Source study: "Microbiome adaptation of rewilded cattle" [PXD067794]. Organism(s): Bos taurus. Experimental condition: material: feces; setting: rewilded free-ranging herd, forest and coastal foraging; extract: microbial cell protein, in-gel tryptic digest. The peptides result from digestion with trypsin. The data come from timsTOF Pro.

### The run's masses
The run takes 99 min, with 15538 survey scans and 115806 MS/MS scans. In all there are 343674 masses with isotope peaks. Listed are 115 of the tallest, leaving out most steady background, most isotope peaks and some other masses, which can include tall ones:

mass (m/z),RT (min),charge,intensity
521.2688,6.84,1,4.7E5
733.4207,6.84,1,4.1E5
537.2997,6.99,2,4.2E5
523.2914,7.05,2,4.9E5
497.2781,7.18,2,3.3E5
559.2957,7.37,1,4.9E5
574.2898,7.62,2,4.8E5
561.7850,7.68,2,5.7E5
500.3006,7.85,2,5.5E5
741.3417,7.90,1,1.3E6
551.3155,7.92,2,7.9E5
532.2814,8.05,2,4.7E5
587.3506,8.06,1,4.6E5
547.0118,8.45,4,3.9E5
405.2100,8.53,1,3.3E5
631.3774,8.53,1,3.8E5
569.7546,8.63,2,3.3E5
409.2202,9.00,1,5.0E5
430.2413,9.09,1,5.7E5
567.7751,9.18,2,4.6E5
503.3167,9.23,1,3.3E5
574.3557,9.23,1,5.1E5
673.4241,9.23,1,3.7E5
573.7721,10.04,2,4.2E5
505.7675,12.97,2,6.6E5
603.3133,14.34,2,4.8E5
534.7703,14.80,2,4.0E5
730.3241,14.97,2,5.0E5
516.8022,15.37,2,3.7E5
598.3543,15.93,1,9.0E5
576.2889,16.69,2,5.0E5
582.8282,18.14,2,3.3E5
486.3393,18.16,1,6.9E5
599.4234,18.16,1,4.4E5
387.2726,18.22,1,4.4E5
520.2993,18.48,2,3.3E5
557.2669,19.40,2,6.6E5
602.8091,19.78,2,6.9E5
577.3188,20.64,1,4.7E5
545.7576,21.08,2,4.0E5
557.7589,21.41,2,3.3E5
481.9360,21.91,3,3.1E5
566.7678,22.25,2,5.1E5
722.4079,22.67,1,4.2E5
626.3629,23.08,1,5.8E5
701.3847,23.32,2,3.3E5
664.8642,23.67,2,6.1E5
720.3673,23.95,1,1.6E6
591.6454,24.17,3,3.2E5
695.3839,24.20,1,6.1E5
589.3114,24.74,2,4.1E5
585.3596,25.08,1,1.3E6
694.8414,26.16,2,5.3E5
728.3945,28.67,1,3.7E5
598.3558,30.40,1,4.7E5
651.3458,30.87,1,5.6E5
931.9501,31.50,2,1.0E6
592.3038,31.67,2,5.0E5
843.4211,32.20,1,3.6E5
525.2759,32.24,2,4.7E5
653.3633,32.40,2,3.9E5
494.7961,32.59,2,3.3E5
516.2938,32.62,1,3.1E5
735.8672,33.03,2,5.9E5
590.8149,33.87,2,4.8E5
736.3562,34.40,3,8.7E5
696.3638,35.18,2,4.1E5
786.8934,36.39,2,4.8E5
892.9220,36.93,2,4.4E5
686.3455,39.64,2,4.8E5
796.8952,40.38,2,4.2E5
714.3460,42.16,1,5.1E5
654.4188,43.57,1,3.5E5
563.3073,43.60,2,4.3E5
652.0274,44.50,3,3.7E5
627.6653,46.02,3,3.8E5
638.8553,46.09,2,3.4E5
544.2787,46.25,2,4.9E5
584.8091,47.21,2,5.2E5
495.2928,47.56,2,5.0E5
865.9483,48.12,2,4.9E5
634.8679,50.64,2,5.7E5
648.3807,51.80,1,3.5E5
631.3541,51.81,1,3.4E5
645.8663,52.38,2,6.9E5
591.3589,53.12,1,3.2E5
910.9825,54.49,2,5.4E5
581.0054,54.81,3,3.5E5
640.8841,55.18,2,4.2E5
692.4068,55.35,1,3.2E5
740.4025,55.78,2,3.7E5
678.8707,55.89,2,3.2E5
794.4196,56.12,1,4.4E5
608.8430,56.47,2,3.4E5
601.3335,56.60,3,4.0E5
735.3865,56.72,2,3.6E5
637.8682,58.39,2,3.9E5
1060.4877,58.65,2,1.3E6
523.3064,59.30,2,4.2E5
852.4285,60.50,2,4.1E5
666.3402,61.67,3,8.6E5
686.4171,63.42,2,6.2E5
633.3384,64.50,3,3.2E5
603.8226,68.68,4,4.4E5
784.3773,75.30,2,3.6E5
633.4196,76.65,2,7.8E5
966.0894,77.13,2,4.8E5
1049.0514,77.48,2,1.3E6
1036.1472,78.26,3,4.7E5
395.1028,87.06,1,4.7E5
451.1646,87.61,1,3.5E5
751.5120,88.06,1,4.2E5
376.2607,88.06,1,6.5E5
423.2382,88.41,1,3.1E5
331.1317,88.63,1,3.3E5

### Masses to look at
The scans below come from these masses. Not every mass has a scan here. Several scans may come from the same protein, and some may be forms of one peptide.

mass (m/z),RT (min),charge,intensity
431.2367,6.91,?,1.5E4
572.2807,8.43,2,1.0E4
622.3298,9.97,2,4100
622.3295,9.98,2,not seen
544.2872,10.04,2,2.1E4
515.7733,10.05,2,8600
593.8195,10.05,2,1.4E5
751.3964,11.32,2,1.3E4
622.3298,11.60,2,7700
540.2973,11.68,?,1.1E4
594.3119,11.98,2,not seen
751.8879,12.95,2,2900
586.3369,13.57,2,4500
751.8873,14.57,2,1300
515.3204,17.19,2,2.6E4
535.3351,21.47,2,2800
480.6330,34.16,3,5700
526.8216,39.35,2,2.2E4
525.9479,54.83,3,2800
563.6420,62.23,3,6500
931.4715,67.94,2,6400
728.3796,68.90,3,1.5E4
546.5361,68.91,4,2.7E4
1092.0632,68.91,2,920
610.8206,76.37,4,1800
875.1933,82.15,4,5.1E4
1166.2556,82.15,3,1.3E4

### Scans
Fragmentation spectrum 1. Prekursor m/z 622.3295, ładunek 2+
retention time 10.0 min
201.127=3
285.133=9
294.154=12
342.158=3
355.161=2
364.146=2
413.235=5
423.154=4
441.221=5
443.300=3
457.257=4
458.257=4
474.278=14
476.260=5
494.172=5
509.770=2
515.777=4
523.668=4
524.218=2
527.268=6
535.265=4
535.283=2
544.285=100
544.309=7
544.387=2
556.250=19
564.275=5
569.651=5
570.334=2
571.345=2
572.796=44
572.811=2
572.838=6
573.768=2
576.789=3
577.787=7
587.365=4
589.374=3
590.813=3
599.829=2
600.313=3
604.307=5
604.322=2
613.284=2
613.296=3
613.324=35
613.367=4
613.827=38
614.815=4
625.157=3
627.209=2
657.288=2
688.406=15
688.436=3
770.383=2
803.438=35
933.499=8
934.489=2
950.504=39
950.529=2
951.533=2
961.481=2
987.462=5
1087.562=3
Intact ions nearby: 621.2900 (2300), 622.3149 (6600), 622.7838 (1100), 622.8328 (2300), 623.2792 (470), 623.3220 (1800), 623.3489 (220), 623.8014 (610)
Assigned peaks:
y8 2+: 544.29
y9 2+: 572.80
y7: 950.50
prec-NH3 2+: 613.83
prec-H2O 2+: 613.32
y6: 803.44
b5: 556.25
y5: 688.41
y3: 474.28
b3: 294.15
internal-HF: 285.13
b4: 441.22
y9-NH3 2+: 564.28
y4: 587.37
y3-NH3: 457.26
y8: 1087.56
internal-GHF: 342.16
b6: 657.29
b7: 770.38
b9 2+: 535.28
y4-NH3: 570.33
Ranking:
#1 VGHFDTLNK(+57.02)R | likely, 70%
Source protein: Protein S100-A12 (S100A12, P79105), if the peptide is right

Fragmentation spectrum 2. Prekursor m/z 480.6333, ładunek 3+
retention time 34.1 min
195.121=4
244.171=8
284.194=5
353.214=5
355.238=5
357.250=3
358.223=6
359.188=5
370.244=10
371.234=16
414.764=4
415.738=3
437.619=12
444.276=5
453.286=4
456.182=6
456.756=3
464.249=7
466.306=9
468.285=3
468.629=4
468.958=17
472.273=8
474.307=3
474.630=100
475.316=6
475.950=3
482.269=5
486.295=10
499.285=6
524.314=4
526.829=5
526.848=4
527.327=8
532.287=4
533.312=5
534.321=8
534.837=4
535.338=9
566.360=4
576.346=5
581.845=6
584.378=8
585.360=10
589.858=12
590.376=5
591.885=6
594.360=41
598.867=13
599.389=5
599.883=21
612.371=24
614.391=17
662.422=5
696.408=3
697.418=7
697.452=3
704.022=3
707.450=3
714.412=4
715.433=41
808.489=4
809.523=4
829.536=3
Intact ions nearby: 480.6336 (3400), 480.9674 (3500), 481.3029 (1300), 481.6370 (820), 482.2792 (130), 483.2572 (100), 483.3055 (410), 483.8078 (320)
Assigned peaks:
prec-H2O 3+: 474.63
y6: 715.43
b5-H2O: 594.36
b5: 612.37
y5: 614.39
b3: 371.23
b10 2+: 598.87
y11 3+: 437.62
b10-H2O 2+: 589.86
internal-LKQ: 370.24
y4: 486.30
y9 2+: 535.34
a5: 584.38
y6-H2O: 697.42
b4: 499.29
y6 2+: 358.22
y9-NH3 2+: 526.83
y10 2+: 599.39
b9-H2O 2+: 533.31
y10-H2O 2+: 590.38
b3-H2O: 353.21
b4-NH3: 482.27
internal-QLI: 355.24
y7 2+: 414.76
b7-H2O: 808.49
y3: 357.25
b6-H2O: 707.45
y4-H2O: 468.29
Ranking:
#1 ELKQLITKELPK | near certain, 99%
Source protein: Protein S100-A12 (S100A12, P79105)

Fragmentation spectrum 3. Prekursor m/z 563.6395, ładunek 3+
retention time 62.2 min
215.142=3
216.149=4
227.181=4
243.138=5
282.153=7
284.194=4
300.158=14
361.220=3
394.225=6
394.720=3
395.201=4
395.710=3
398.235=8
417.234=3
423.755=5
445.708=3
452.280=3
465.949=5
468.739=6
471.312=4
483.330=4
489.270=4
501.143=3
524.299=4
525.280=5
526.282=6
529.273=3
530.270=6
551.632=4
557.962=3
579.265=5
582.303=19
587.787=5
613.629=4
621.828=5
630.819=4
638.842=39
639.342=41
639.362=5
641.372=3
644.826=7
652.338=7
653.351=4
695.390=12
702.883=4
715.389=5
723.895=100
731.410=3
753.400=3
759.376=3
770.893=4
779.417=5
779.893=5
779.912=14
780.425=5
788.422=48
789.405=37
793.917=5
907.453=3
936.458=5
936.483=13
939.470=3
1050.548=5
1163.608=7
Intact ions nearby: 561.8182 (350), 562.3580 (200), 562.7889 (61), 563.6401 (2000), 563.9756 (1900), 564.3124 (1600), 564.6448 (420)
Assigned peaks:
y12 2+: 723.90
y13 2+: 788.42
y10 2+ isotope: 639.34
y10 2+: 638.84
y6: 789.41
y9 2+: 582.30
b3: 300.16
y13-NH3 2+: 779.91
y11 2+: 695.39
y5: 652.34
y9: 1163.61
y7 2+: 468.74
internal-IFHQ: 526.28
y7: 936.46
y12-NH3 2+: 715.39
y8 2+: 525.28
b2: 243.14
y13-H2O 2+: 779.42
y6 2+: 395.20
y3: 361.22
prec-NH3 3+: 557.96
a2: 215.14
Ranking:
#1 LEGIINIFHQYSVR | near certain, 99%
Source protein: Protein S100-A12 (S100A12, P79105)

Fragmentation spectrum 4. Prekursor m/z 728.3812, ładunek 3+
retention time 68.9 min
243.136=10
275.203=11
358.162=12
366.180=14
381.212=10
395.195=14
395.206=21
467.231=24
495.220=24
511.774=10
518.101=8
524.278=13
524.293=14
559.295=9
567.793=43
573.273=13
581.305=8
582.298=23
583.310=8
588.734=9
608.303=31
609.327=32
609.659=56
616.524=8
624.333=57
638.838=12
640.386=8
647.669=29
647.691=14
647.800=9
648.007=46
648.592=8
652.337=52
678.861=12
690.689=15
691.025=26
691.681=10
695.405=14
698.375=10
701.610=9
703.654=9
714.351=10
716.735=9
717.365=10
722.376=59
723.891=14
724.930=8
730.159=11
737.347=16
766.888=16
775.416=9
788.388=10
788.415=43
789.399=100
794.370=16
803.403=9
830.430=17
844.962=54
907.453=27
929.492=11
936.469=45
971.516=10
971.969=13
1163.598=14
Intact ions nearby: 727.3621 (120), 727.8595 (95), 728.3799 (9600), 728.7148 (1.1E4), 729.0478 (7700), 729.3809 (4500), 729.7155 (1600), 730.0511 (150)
Against scan 3, this peptide measures about 494.23 Da heavier. Recurring here: that scan's y6, y6 2+, y7, y9, y9 2+, y10 2+, y12 2+ and y13 2+. Moved by the same mass: that scan's b3 to 794.37 (b7 here).
Assigned peaks:
y6: 789.40
prec-H2O 3+: 722.38
b11 2+: 624.33
y15 3+ isotope: 609.66
y14 2+: 844.96
y5: 652.34
y16 3+ isotope: 648.01
y7: 936.47
y13 2+: 788.42
b10 2+: 567.79
y15 3+: 609.33
b5: 608.30
y16 3+: 647.67
b8: 907.45
y17 3+ isotope: 691.03
b4: 495.22
y9 2+: 582.30
y6 2+: 395.21
b14 2+: 830.43
b6: 737.35
b7: 794.37
y17 3+: 690.69
y12 2+: 723.89
y9: 1163.60
internal-DHL: 366.18
y4: 524.28
y10 2+: 638.84
b3: 358.16
b2: 243.14
Ranking:
#1 LEDHLEGIINIFHQYSVR | near certain, 99%
Source protein: Protein S100-A12 (S100A12, P79105)

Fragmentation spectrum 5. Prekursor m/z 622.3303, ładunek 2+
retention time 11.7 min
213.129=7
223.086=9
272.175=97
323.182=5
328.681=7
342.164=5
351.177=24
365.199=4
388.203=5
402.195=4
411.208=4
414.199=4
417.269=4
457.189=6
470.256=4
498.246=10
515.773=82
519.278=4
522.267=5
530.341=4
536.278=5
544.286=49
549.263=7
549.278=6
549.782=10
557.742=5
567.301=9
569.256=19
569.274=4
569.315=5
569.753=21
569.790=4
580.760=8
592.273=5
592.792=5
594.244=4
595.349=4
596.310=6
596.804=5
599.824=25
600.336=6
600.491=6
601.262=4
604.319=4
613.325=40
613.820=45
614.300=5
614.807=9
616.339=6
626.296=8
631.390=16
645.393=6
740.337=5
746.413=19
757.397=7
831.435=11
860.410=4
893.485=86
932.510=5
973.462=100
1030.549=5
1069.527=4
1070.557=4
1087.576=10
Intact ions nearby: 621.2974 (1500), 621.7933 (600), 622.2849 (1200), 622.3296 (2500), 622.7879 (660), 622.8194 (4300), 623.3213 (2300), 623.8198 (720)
Assigned peaks:
y7: 893.49
y8 2+: 515.77
y9 2+: 544.29
prec-NH3 2+: 613.82
prec-H2O 2+: 613.33
b3: 351.18
y6: 746.41
y5: 631.39
y9: 1087.58
b4: 498.25
y8: 1030.55
a3: 323.18
b9: 1069.53
y6-NH3 2+: 365.20
y4: 530.34
b7 2+: 414.20
Ranking:
#1 (+57.02)-VGHFDTLNKR | toss-up, 60%
Source protein: Protein S100-A12 (S100A12, P79105), if the peptide is right

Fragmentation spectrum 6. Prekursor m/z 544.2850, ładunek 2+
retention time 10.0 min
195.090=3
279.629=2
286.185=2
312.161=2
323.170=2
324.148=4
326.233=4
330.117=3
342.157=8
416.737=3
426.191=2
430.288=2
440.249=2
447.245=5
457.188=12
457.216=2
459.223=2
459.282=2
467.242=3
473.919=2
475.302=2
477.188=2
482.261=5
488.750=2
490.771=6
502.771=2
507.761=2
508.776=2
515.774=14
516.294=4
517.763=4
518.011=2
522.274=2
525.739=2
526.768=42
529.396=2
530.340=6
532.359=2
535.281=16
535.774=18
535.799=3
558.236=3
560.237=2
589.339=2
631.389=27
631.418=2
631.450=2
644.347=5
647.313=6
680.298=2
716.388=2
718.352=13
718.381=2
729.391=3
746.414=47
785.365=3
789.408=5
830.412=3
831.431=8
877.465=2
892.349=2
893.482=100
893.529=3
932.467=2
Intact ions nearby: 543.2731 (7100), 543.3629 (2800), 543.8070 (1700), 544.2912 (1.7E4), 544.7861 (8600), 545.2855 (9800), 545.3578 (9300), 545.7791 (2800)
Assigned peaks:
y7: 893.48
y6: 746.41
y5: 631.39
prec-NH3 2+: 535.77
prec-H2O 2+: 535.28
y8 2+: 515.77
b4: 457.19
b3: 342.16
y4: 530.34
y7 2+: 447.25
b3-H2O: 324.15
b2: 195.09
b7: 785.37
b5: 558.24
y6-NH3: 729.39
y2-NH3: 286.19
Ranking:
#1 GHFDTLNKR | near certain, 99%
Source protein: Protein S100-A12 (S100A12, P79105)

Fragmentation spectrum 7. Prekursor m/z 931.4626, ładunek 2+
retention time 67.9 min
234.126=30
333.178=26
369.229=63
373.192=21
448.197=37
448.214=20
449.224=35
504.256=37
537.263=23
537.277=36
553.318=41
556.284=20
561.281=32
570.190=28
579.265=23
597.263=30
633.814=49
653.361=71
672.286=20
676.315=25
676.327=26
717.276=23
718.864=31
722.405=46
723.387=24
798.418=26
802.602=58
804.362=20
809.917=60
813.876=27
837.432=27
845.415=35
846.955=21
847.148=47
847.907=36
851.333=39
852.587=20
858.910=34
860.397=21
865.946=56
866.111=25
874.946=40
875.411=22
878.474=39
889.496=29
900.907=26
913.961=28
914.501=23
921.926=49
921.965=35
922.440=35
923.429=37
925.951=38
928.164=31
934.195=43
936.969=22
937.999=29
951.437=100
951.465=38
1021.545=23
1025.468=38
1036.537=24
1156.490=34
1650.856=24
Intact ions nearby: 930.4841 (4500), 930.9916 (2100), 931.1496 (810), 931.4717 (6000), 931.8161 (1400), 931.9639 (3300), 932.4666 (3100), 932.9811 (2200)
Assigned peaks:
y8: 951.44
y14 2+: 809.92
y4: 448.20
prec-H2O 2+: 922.44
y5: 561.28
y3: 333.18
y6: 676.32
b5-H2O: 537.26
y7: 804.36
Ranking:
#1 DQPTIDKIFQDLDADK | very likely, 90%
Source protein: Protein S100-A12 (S100A12, P79105)

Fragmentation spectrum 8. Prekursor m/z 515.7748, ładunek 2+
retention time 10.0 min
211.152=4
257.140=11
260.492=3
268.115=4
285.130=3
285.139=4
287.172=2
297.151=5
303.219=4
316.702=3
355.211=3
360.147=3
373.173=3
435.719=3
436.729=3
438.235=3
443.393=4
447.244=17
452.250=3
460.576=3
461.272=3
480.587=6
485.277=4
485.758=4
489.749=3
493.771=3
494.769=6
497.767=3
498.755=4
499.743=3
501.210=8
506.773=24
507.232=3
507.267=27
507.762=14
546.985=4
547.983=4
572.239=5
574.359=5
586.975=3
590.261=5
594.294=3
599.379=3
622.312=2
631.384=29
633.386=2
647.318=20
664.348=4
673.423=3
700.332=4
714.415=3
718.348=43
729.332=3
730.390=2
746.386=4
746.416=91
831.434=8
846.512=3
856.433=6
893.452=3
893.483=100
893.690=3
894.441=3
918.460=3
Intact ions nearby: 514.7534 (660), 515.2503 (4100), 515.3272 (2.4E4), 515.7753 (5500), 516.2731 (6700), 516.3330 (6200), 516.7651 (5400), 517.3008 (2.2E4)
Against scan 6, the neutral mass is about 57.02 Da lighter. The two peak together, so the shorter may have broken off the longer in the ion source. Shared peaks include scan 6's y5, y6, y7 and y7 2+. Moved by the same mass: scan 6's b3 to 285.14 (b2 here), b5 to 501.21 (b4 here).
Assigned peaks:
y7: 893.48
y6: 746.42
y5: 631.38
prec-NH3 2+: 507.27
prec-H2O 2+: 506.77
y7 2+: 447.24
a2: 257.14
b4: 501.21
b7: 856.43
y2: 303.22
b2: 285.14
y7-H2O 2+: 438.24
Ranking:
#1 HFDTLNKR | near certain, 98%
Source protein: Protein S100-A12 (S100A12, P79105)

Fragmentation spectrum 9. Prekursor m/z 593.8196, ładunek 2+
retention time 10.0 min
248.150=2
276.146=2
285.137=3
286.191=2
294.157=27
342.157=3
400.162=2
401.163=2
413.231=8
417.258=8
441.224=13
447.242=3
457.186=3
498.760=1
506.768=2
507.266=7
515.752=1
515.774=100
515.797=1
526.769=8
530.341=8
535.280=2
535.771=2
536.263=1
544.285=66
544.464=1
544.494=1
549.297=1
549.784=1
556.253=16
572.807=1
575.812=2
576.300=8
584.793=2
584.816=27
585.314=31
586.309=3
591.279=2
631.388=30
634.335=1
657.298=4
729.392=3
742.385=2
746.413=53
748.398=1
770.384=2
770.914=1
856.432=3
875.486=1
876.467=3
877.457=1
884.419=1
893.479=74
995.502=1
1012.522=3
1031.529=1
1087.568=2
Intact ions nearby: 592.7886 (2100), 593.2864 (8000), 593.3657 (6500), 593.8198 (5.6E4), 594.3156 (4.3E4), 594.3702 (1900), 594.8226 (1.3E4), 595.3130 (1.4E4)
Relative to scan 6, this peptide measures about 99.07 Da heavier. The two peak together, so the shorter may have broken off the longer in the ion source. The peaks in common include scan 6's y4, y5, y6, y7, y7 2+ and y8 2+. Shifted by that mass: scan 6's b2 to 294.16 (b3 here), b3 to 441.22 (b4 here), b4 to 556.25 (b5 here), b5 to 657.30 (b6 here), b7 to 884.42 (b8 here).
Assigned peaks:
y8 2+: 515.77
y7: 893.48
y9 2+: 544.29
y6: 746.41
prec-NH3 2+: 585.31
y5: 631.39
prec-H2O 2+: 584.82
b3: 294.16
b5: 556.25
b4: 441.22
y4: 530.34
a4: 413.23
y3: 417.26
y8-NH3 2+: 507.27
b6: 657.30
y6-NH3: 729.39
internal-GHF: 342.16
internal-HF: 285.14
a8: 856.43
y7-NH3: 876.47
b9: 1012.52
internal-GHFD: 457.19
y7 2+: 447.24
b7: 770.38
y9-H2O 2+: 535.28
b3-H2O: 276.15
b9 2+: 506.77
internal-HFD: 400.16
y9: 1087.57
y2-NH3: 286.19
a7: 742.39
y9-NH3 2+: 535.77
b8: 884.42
b9-NH3: 995.50
y7-H2O: 875.49
Ranking:
#1 VGHFDTLNKR | near certain, 99%
Source protein: Protein S100-A12 (S100A12, P79105)

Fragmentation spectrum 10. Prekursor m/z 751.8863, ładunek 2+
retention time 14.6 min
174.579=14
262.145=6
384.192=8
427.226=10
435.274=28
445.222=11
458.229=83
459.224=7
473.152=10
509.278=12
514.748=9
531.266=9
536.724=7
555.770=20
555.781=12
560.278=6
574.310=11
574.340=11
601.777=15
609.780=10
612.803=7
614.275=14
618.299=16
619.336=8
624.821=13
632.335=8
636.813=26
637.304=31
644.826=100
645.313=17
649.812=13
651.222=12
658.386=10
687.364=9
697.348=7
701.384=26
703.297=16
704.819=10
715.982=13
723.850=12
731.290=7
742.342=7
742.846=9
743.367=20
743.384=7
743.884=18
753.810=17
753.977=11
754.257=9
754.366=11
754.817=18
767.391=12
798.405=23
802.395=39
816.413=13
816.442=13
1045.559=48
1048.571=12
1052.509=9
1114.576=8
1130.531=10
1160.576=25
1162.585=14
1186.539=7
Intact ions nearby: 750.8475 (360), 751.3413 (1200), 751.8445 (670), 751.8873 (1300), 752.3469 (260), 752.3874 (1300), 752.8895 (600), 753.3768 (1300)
Assigned peaks:
y11 2+: 644.83
b4: 458.23
y9: 1045.56
b7: 802.40
y6: 701.38
y10: 1160.58
y7-H2O: 798.41
prec-NH3 2+: 743.37
b10-H2O 2+: 555.77
y7: 816.41
b6: 687.36
b11-NH3 2+: 612.80
y2: 262.15
Ranking:
#1 TLQN(+0.98)TKDQPTIDK | very likely, 95%
Source protein: Protein S100-A12 (S100A12, P79105)

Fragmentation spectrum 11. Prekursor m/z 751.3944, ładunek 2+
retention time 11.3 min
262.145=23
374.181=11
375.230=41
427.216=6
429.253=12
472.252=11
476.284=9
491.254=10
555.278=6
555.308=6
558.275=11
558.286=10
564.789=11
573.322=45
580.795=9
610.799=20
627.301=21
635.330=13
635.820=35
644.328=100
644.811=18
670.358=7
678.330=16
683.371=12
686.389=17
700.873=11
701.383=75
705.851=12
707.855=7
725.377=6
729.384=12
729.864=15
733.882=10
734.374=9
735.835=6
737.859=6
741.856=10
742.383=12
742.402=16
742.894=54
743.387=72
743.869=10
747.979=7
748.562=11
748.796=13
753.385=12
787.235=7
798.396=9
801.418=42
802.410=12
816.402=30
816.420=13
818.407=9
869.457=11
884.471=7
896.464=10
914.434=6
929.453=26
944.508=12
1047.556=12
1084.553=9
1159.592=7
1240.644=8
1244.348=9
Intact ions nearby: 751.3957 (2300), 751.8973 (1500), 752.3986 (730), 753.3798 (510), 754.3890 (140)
Relative to scan 10, the neutral mass is about 0.98 Da lighter. Recurring here: that scan's y2, y6 and y7. Moved by the same mass, divided by the ion's charge: scan 10's b6 to 686.39, b7 to 801.42, y10 to 1159.59, y11 2+ to 644.33.
Assigned peaks:
y11 2+: 644.33
y6: 701.38
prec-NH3 2+: 742.89
y5: 573.32
b7: 801.42
y3: 375.23
y11-NH3 2+: 635.82
y7: 816.40
b8: 929.45
y2: 262.15
b6: 686.39
y11-H2O 2+: 635.33
prec-H2O 2+: 742.38
y6-H2O: 683.37
y8: 944.51
y12 2+: 700.87
internal-QNTK: 472.25
b5: 558.29
y7-H2O: 798.40
b11: 1240.64
y10: 1159.59
internal-PTID: 427.22
b10-H2O 2+: 555.28
y5-H2O: 555.31
Ranking:
#1 TLQNTKDQPTIDK | near certain, 99%
Source protein: Protein S100-A12 (S100A12, P79105)

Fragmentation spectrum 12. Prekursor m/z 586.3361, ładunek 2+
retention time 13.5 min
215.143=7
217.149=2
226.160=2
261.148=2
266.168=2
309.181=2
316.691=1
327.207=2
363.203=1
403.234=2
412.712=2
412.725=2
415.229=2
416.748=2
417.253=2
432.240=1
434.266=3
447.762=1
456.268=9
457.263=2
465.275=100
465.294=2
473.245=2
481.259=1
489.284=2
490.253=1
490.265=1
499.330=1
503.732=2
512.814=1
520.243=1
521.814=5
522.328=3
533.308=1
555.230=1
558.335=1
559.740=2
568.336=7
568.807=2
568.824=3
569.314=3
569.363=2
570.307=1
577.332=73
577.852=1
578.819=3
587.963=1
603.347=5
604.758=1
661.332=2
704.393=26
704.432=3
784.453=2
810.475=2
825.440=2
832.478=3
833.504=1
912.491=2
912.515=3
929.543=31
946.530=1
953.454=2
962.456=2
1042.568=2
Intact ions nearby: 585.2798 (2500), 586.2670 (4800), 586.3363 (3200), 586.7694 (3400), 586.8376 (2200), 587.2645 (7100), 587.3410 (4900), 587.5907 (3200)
Assigned peaks:
y8 2+: 465.28
prec-H2O 2+: 577.33
y8: 929.54
y6: 704.39
y8-H2O 2+: 456.27
y5: 603.35
y9 2+: 521.81
y8-NH3: 912.52
b7: 810.48
y7 2+: 416.75
y4: 490.27
y9-H2O 2+: 512.81
Ranking:
#1 ELPKTLQNTK | near certain, 99%
Source protein: Protein S100-A12 (S100A12, P79105)

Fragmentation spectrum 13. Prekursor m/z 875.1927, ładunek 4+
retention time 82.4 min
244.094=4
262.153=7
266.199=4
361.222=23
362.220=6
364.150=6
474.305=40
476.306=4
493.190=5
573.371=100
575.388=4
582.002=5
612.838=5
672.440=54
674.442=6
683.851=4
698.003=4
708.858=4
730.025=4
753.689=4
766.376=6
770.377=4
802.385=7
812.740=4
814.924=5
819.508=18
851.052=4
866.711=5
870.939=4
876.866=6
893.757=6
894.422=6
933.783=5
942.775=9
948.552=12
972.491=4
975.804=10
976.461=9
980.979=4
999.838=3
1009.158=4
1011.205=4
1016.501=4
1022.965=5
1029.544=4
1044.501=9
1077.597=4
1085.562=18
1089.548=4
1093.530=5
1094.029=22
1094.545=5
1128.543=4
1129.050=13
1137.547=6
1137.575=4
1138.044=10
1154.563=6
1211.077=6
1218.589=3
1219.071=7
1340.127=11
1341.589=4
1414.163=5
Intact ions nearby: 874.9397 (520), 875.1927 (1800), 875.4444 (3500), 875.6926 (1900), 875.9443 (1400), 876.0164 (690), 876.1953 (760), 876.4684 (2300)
Assigned peaks:
y5: 573.37
y6: 672.44
y4: 474.31
y3: 361.22
b20 2+: 1094.03
y29 3+: 1085.56
y7: 819.51
y8: 948.55
b24 2+: 1340.13
b26 3+: 975.80
b21 2+ isotope: 1138.04
b25 3+: 942.78
b19 2+: 1044.50
y2: 262.15
b21 2+: 1137.55
b24 3+: 893.76
b22 2+: 1211.08
internal-SFE: 364.15
y10 2+: 612.84
b21-H2O 2+: 1128.54
y20-H2O 2+: 1089.55
b2: 244.09
y9: 1077.60
prec-NH3 4+: 870.94
Ranking:
#1 DQPTIDKIFQ(+0.98)DLDADKDGAVSFEEFVVLVSR | likely, 65%
#2 DQ(+0.98)PTIDKIFQDLDADKDGAVSFEEFVVLVSR | long shot, 5%
The site of the modification is ambiguous.
Source protein: Protein S100-A12 (S100A12, P79105), if the peptide is right

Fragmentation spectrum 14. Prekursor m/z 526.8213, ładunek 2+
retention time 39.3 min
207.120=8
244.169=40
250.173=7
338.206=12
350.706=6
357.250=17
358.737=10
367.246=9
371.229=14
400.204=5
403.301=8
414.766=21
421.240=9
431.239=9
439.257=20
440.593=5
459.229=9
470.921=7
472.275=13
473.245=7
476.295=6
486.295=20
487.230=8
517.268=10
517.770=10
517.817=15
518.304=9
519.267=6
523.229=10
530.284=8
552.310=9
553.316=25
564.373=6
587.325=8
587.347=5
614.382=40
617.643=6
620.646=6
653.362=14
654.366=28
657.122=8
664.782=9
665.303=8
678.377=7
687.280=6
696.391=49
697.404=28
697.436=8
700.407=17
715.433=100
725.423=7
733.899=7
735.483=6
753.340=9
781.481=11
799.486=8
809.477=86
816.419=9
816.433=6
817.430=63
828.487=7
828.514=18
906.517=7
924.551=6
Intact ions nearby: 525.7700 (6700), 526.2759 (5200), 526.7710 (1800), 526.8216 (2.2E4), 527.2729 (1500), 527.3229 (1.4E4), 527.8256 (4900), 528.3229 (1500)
Against scan 2, the neutral mass is about 387.25 Da lighter. The peaks in common include that scan's y3, y4, y5, y6 and y7 2+.
Assigned peaks:
y6: 715.43
b7: 809.48
b6: 696.39
y5: 614.38
y2: 244.17
y7 2+: 414.77
b4: 439.26
y4: 486.30
y7: 828.51
y3: 357.25
prec-H2O 2+: 517.82
internal-KEL: 371.23
internal-ITKE: 472.28
b3: 338.21
a7: 781.48
prec-NH3 2+: 518.30
b4-H2O: 421.24
y6-H2O: 697.44
b6-H2O: 678.38
b8: 906.52
Ranking:
#1 (-17.03)-QLITKELPK | near certain, 99%
Source protein: Protein S100-A12 (S100A12, P79105)

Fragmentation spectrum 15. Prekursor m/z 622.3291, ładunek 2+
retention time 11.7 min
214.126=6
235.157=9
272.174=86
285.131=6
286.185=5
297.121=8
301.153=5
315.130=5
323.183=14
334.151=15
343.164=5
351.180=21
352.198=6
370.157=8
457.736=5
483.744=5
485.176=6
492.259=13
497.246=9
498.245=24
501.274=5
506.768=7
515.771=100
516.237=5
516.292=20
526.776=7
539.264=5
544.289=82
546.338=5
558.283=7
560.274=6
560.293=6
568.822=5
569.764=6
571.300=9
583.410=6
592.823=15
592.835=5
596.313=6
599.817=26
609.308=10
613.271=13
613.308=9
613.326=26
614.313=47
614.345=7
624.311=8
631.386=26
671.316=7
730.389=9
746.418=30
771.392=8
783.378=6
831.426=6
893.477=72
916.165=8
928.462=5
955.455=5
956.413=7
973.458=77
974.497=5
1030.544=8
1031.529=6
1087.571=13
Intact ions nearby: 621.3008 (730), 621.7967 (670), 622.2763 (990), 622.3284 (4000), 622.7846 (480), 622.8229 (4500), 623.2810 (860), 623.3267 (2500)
Compared with scan 9, this peptide measures about 57.02 Da heavier. Recurring here: scan 9's y5, y6, y7, y8 2+, y9 and y9 2+. Shifted by that mass: that scan's b3 to 351.18, b4 to 498.25, b5 to 613.27.
Assigned peaks:
y8 2+: 515.77
y9 2+: 544.29
y7: 893.48
y6: 746.42
prec-H2O 2+: 613.33
y5: 631.39
b4: 498.25
b3: 351.18
a3: 323.18
b5: 613.27
y9: 1087.57
y8: 1030.54
y8-H2O 2+: 506.77
y2-NH3: 286.19
Ranking:
#1 (+57.02)-VGHFDTLNKR | likely, 75%
Source protein: Protein S100-A12 (S100A12, P79105), if the peptide is right

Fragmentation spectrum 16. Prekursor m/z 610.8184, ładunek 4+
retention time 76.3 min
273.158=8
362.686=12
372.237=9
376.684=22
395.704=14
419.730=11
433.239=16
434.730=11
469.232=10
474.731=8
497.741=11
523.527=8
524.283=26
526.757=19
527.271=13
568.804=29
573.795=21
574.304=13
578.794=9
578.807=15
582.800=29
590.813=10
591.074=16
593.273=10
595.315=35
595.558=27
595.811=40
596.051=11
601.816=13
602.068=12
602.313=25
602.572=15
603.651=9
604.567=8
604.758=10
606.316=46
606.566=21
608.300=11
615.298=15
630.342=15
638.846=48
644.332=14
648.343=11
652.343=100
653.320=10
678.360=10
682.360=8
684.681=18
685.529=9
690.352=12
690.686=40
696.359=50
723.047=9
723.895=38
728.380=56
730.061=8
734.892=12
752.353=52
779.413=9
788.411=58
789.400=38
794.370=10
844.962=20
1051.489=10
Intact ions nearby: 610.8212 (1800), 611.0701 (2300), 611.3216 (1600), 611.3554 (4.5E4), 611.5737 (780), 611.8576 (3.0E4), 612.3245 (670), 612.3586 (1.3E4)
Relative to scan 4, this peptide measures about 257.12 Da heavier. Recurring here: that scan's y4, y5, y6, y10 2+, y12 2+, y13 2+, y14 2+ and y17 3+. Shifted by that mass, divided by the ion's charge: that scan's b3 to 615.30 (b5 here), b4 to 752.35 (b6 here), b7 to 1051.49 (b9 here), b10 2+ to 696.36 (b12 2+ here).
Assigned peaks:
y5: 652.34
y13 2+: 788.41
y18 3+: 728.38
b6: 752.35
b12 2+: 696.36
y10 2+: 638.85
prec-H2O 4+: 606.32
y17 3+: 690.69
y12 2+: 723.90
y6: 789.40
b10 2+: 582.80
y4: 524.28
b6 2+: 376.68
b10-H2O 2+: 573.80
prec-NH3 4+: 606.57
y14 2+: 844.96
b5: 615.30
b11-H2O 2+: 630.34
b8 2+: 497.74
b9: 1051.49
y13-H2O 2+: 779.41
Ranking:
#1 T(+27.99)KLEDHLEGIINIFHQYSVR | likely, 75%
#2 (+27.99)-TKLEDHLEGIINIFHQYSVR | long shot, 10%
The site of the modification is ambiguous.
Source protein: Protein S100-A12 (S100A12, P79105)

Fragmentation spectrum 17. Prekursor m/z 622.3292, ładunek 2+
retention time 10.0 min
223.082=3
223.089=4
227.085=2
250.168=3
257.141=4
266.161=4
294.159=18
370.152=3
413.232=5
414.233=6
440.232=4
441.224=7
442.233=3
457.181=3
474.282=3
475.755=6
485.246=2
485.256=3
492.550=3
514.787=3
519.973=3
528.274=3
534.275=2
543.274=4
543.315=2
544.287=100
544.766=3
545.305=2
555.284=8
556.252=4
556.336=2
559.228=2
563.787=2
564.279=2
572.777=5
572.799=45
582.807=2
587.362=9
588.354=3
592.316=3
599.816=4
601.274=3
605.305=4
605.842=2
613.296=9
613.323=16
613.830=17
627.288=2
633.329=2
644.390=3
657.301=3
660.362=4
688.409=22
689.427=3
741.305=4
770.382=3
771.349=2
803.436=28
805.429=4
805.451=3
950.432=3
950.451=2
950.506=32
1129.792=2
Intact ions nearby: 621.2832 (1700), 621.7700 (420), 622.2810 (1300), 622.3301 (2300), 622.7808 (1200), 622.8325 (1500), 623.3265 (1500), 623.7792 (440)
Relative to scan 9, the neutral mass is about 57.02 Da heavier. The peaks in common include that scan's b3, b4, b5, b6 and b7. Moved by the same mass: scan 9's y3 to 474.28, y4 to 587.36, y5 to 688.41, y6 to 803.44, y7 to 950.51.
Assigned peaks:
y8 2+: 544.29
y9 2+: 572.80
y7: 950.51
y6: 803.44
y5: 688.41
b3: 294.16
prec-H2O 2+ isotope: 613.83
prec-H2O 2+: 613.32
y4: 587.36
b4: 441.22
y7 2+: 475.76
a4: 413.23
b5: 556.25
a3: 266.16
b7: 770.38
b6: 657.30
y3: 474.28
internal-GHFD: 457.18
y9-NH3 2+: 564.28
y9-H2O 2+: 563.79
Ranking:
#1 VGHFDTLNK(+57.02)R | likely, 70%
Source protein: Protein S100-A12 (S100A12, P79105), if the peptide is right

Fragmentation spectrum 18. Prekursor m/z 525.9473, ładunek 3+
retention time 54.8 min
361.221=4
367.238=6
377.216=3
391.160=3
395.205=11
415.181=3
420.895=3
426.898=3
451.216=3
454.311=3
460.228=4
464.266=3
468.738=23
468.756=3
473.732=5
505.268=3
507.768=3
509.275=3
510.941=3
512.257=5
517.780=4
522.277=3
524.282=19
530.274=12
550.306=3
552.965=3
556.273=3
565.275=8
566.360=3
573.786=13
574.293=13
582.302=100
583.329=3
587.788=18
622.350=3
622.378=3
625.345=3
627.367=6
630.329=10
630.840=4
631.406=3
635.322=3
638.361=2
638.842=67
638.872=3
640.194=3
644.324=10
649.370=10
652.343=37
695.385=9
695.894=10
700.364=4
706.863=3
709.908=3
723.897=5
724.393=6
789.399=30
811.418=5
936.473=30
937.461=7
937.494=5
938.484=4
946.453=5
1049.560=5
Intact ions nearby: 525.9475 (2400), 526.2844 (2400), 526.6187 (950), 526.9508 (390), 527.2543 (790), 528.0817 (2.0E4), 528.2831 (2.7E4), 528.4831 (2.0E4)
Relative to scan 3, the neutral mass is about 113.08 Da lighter. The peaks in common include that scan's y6, y6 2+, y7, y7 2+, y9 2+, y10 2+, y11 2+ and y12 2+.
Assigned peaks:
y9 2+: 582.30
y10 2+: 638.84
y5: 652.34
y6: 789.40
y7: 936.47
y7 2+: 468.74
y4: 524.28
y9-NH3 2+ isotope: 574.29
y9-NH3 2+: 573.79
y6 2+: 395.21
y10-NH3 2+: 630.33
y11 2+: 695.39
y12 2+ isotope: 724.39
y8: 1049.56
y12 2+: 723.90
b9-H2O 2+: 517.78
y7-NH3 2+: 460.23
y3: 361.22
b5-H2O: 509.28
y5-NH3: 635.32
b6-H2O: 622.35
Ranking:
#1 EGIINIFHQYSVR | near certain, 99%
Source protein: Protein S100-A12 (S100A12, P79105)

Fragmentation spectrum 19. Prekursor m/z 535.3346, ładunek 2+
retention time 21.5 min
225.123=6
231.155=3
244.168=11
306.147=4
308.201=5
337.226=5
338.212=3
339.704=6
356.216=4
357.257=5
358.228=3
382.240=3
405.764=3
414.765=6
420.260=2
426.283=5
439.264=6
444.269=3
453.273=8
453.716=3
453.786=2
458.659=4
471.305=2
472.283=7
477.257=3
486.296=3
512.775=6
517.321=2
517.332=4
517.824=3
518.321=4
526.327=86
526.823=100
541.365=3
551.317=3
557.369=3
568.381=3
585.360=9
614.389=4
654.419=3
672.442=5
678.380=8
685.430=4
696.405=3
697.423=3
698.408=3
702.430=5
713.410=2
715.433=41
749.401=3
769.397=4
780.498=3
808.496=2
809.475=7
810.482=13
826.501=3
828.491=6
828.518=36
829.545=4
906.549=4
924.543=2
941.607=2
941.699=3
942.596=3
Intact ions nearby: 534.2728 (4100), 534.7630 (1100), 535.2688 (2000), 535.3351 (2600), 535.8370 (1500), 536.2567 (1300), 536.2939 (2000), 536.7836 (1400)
Compared with scan 14, this peptide measures about 17.03 Da heavier. Shared peaks include that scan's y2, y4, y5, y6, y7 and y7 2+. Moved by the same mass: scan 14's b6 to 713.41, b7 to 826.50.
Assigned peaks:
prec-NH3 2+: 526.82
prec-H2O 2+: 526.33
y6: 715.43
y7: 828.52
y2: 244.17
b8-H2O 2+: 453.27
b7-NH3: 809.48
b4-NH3: 439.26
y7 2+: 414.77
b2-NH3: 225.12
b3-H2O: 337.23
a6: 685.43
y5: 614.39
y7-H2O 2+: 405.76
y6-NH3: 698.41
b3-NH3: 338.21
y4: 486.30
b6-NH3: 696.41
b7: 826.50
y6 2+: 358.23
y6-H2O: 697.42
b7-H2O: 808.50
y8: 941.61
y8 2+: 471.31
b6: 713.41
Ranking:
#1 QLITKELPK | near certain, 99%
Source protein: Protein S100-A12 (S100A12, P79105)

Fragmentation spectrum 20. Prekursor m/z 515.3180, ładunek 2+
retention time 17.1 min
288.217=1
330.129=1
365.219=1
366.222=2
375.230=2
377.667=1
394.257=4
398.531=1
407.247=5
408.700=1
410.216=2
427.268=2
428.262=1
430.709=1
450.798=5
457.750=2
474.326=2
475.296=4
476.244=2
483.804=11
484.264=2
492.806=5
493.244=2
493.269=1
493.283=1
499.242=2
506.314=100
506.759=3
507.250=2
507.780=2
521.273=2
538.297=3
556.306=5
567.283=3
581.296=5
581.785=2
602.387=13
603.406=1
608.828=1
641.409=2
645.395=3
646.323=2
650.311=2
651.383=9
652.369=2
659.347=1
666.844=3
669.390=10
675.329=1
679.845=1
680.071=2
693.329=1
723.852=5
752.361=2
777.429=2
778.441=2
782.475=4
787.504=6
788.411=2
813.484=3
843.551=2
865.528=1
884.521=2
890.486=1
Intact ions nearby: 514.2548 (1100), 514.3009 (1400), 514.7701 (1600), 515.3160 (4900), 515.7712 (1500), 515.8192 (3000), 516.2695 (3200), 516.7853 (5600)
Assigned peaks: nothing assigned
Ranking: unidentified

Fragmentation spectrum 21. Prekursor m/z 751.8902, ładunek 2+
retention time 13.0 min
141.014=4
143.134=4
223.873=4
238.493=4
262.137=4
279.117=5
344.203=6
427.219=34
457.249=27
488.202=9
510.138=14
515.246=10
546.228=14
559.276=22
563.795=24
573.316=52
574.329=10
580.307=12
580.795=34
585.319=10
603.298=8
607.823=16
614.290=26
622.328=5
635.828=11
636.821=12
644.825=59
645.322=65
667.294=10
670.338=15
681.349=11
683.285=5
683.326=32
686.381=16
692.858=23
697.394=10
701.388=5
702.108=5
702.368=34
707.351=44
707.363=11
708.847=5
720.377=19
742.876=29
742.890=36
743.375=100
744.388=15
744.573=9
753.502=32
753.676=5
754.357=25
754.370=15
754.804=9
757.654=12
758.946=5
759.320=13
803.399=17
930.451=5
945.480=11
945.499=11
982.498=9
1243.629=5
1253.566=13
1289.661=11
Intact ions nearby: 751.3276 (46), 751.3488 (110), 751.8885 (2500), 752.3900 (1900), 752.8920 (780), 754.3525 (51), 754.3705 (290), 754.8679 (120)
Relative to scan 11, the neutral mass is about 0.99 Da heavier. Recurring here: scan 11's b6, y2 and y5. Shifted by that mass, divided by the ion's charge: that scan's b8 to 930.45, y6 to 702.37, y8 to 945.48, y11 2+ to 644.83.
Assigned peaks:
prec-NH3 2+: 743.38
y11 2+ isotope: 645.32
y11 2+: 644.83
y5: 573.32
prec-H2O 2+: 742.89
internal-PTID: 427.22
y10 2+: 580.80
y6: 702.37
b4: 457.25
y12-NH3 2+: 692.86
b6: 686.38
y11-H2O 2+: 635.83
y8: 945.48
b8: 930.45
y2: 262.14
Ranking:
#1 TLQNTKDQ(+0.98)PTIDK | very likely, 90%
Source protein: Protein S100-A12 (S100A12, P79105)

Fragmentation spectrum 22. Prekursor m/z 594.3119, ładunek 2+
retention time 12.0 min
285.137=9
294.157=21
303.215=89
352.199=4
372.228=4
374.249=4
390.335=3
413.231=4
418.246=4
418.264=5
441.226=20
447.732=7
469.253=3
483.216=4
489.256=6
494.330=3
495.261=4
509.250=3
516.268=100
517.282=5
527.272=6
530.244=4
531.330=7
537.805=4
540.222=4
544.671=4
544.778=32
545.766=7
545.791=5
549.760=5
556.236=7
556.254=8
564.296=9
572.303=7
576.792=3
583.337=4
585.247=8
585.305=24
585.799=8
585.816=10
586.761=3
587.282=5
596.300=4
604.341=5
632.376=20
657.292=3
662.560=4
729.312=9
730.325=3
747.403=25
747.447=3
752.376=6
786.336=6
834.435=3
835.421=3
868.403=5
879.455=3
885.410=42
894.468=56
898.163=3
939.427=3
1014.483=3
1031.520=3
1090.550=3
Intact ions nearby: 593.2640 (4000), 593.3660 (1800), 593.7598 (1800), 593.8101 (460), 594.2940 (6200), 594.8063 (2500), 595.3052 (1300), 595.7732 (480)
Relative to scan 9, the neutral mass is about 0.98 Da heavier. The peaks in common include that scan's b3, b4, b5 and b6. Moved by the same mass: that scan's b8 to 885.41, y3 to 418.25, y4 to 531.33, y5 to 632.38, y6 to 747.40.
Assigned peaks:
y8 2+: 516.27
y2: 303.22
y7: 894.47
b8: 885.41
y9 2+: 544.78
y6: 747.40
prec-H2O 2+: 585.31
b3: 294.16
b4: 441.23
y5: 632.38
internal-HF: 285.14
b5: 556.25
prec-NH3 2+: 585.80
y7 2+: 447.73
y4: 531.33
b7-H2O: 752.38
y3: 418.25
a4: 413.23
y8: 1031.52
b6: 657.29
Ranking:
#1 VGHFDTLN(+0.98)KR | near certain, 99%
Source protein: Protein S100-A12 (S100A12, P79105)

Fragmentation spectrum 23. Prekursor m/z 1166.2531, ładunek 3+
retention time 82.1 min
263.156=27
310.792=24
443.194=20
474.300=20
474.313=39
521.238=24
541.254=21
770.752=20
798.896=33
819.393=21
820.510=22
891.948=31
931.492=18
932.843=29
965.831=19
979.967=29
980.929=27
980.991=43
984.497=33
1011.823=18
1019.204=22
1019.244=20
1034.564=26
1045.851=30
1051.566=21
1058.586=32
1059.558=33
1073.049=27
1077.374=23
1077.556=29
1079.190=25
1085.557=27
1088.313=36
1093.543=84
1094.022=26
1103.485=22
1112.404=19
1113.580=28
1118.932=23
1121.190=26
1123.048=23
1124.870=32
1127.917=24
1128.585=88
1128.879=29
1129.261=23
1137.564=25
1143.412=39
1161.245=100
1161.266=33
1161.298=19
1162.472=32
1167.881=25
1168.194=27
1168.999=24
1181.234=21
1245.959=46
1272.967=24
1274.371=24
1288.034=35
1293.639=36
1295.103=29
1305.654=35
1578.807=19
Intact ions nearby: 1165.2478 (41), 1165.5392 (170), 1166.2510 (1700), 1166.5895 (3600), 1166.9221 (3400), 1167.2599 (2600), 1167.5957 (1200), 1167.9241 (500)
Assigned peaks:
b20 2+: 1093.54
y23 2+: 1293.64
y18 2+: 984.50
b17 2+: 979.97
y30 3+: 1127.92
y4: 474.30
y28 2+: 1578.81
Ranking:
#1 DQPTIDKIFQDLDADKDGAVSFEEFVVLVSR | toss-up, 60%
Source protein: Protein S100-A12 (S100A12, P79105), if the peptide is right

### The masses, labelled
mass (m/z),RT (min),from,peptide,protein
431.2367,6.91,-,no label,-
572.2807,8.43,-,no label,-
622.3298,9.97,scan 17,VGHFDTLNK(+57.02)R (uncertain),"S100A12, if the peptide is right"
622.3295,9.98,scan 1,VGHFDTLNK(+57.02)R (uncertain),"S100A12, if the peptide is right"
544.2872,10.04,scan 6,GHFDTLNKR,S100A12
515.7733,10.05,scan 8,HFDTLNKR,S100A12
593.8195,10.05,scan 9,VGHFDTLNKR,S100A12
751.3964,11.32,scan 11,TLQNTKDQPTIDK,S100A12
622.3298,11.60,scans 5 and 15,(+57.02)-VGHFDTLNKR (uncertain),"S100A12, if the peptide is right"
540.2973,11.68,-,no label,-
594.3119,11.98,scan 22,VGHFDTLN(+0.98)KR,S100A12
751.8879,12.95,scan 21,TLQNTKDQ(+0.98)PTIDK,S100A12
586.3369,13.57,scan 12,ELPKTLQNTK,S100A12
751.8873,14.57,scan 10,TLQN(+0.98)TKDQPTIDK,S100A12
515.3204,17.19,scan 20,no label,-
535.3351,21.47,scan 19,QLITKELPK,S100A12
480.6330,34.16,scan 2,ELKQLITKELPK,S100A12
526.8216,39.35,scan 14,(-17.03)-QLITKELPK,S100A12
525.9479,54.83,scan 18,EGIINIFHQYSVR,S100A12
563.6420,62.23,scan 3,LEGIINIFHQYSVR,S100A12
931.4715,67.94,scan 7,DQPTIDKIFQDLDADK,S100A12
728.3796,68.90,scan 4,LEDHLEGIINIFHQYSVR,S100A12
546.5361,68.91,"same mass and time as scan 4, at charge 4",LEDHLEGIINIFHQYSVR,S100A12
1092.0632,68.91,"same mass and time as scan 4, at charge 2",LEDHLEGIINIFHQYSVR,S100A12
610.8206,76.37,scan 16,T(+27.99)KLEDHLEGIINIFHQYSVR (site uncertain),S100A12
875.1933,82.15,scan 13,DQPTIDKIFQ(+0.98)DLDADKDGAVSFEEFVVLVSR (uncertain),"S100A12, if the peptide is right"
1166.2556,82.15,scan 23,DQPTIDKIFQDLDADKDGAVSFEEFVVLVSR (uncertain),"S100A12, if the peptide is right"

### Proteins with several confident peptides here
- Scans 2, 3, 4, 6, 7, 8, 9, 10, 11, 12, 14, 16, 18, 19, 21 and 22: 12 peptides of Protein S100-A12 (S100A12, P79105). These scans cover residues 2-65 of its 92 residues. Scans 1, 5, 13, 15, 17 and 23 may belong here too.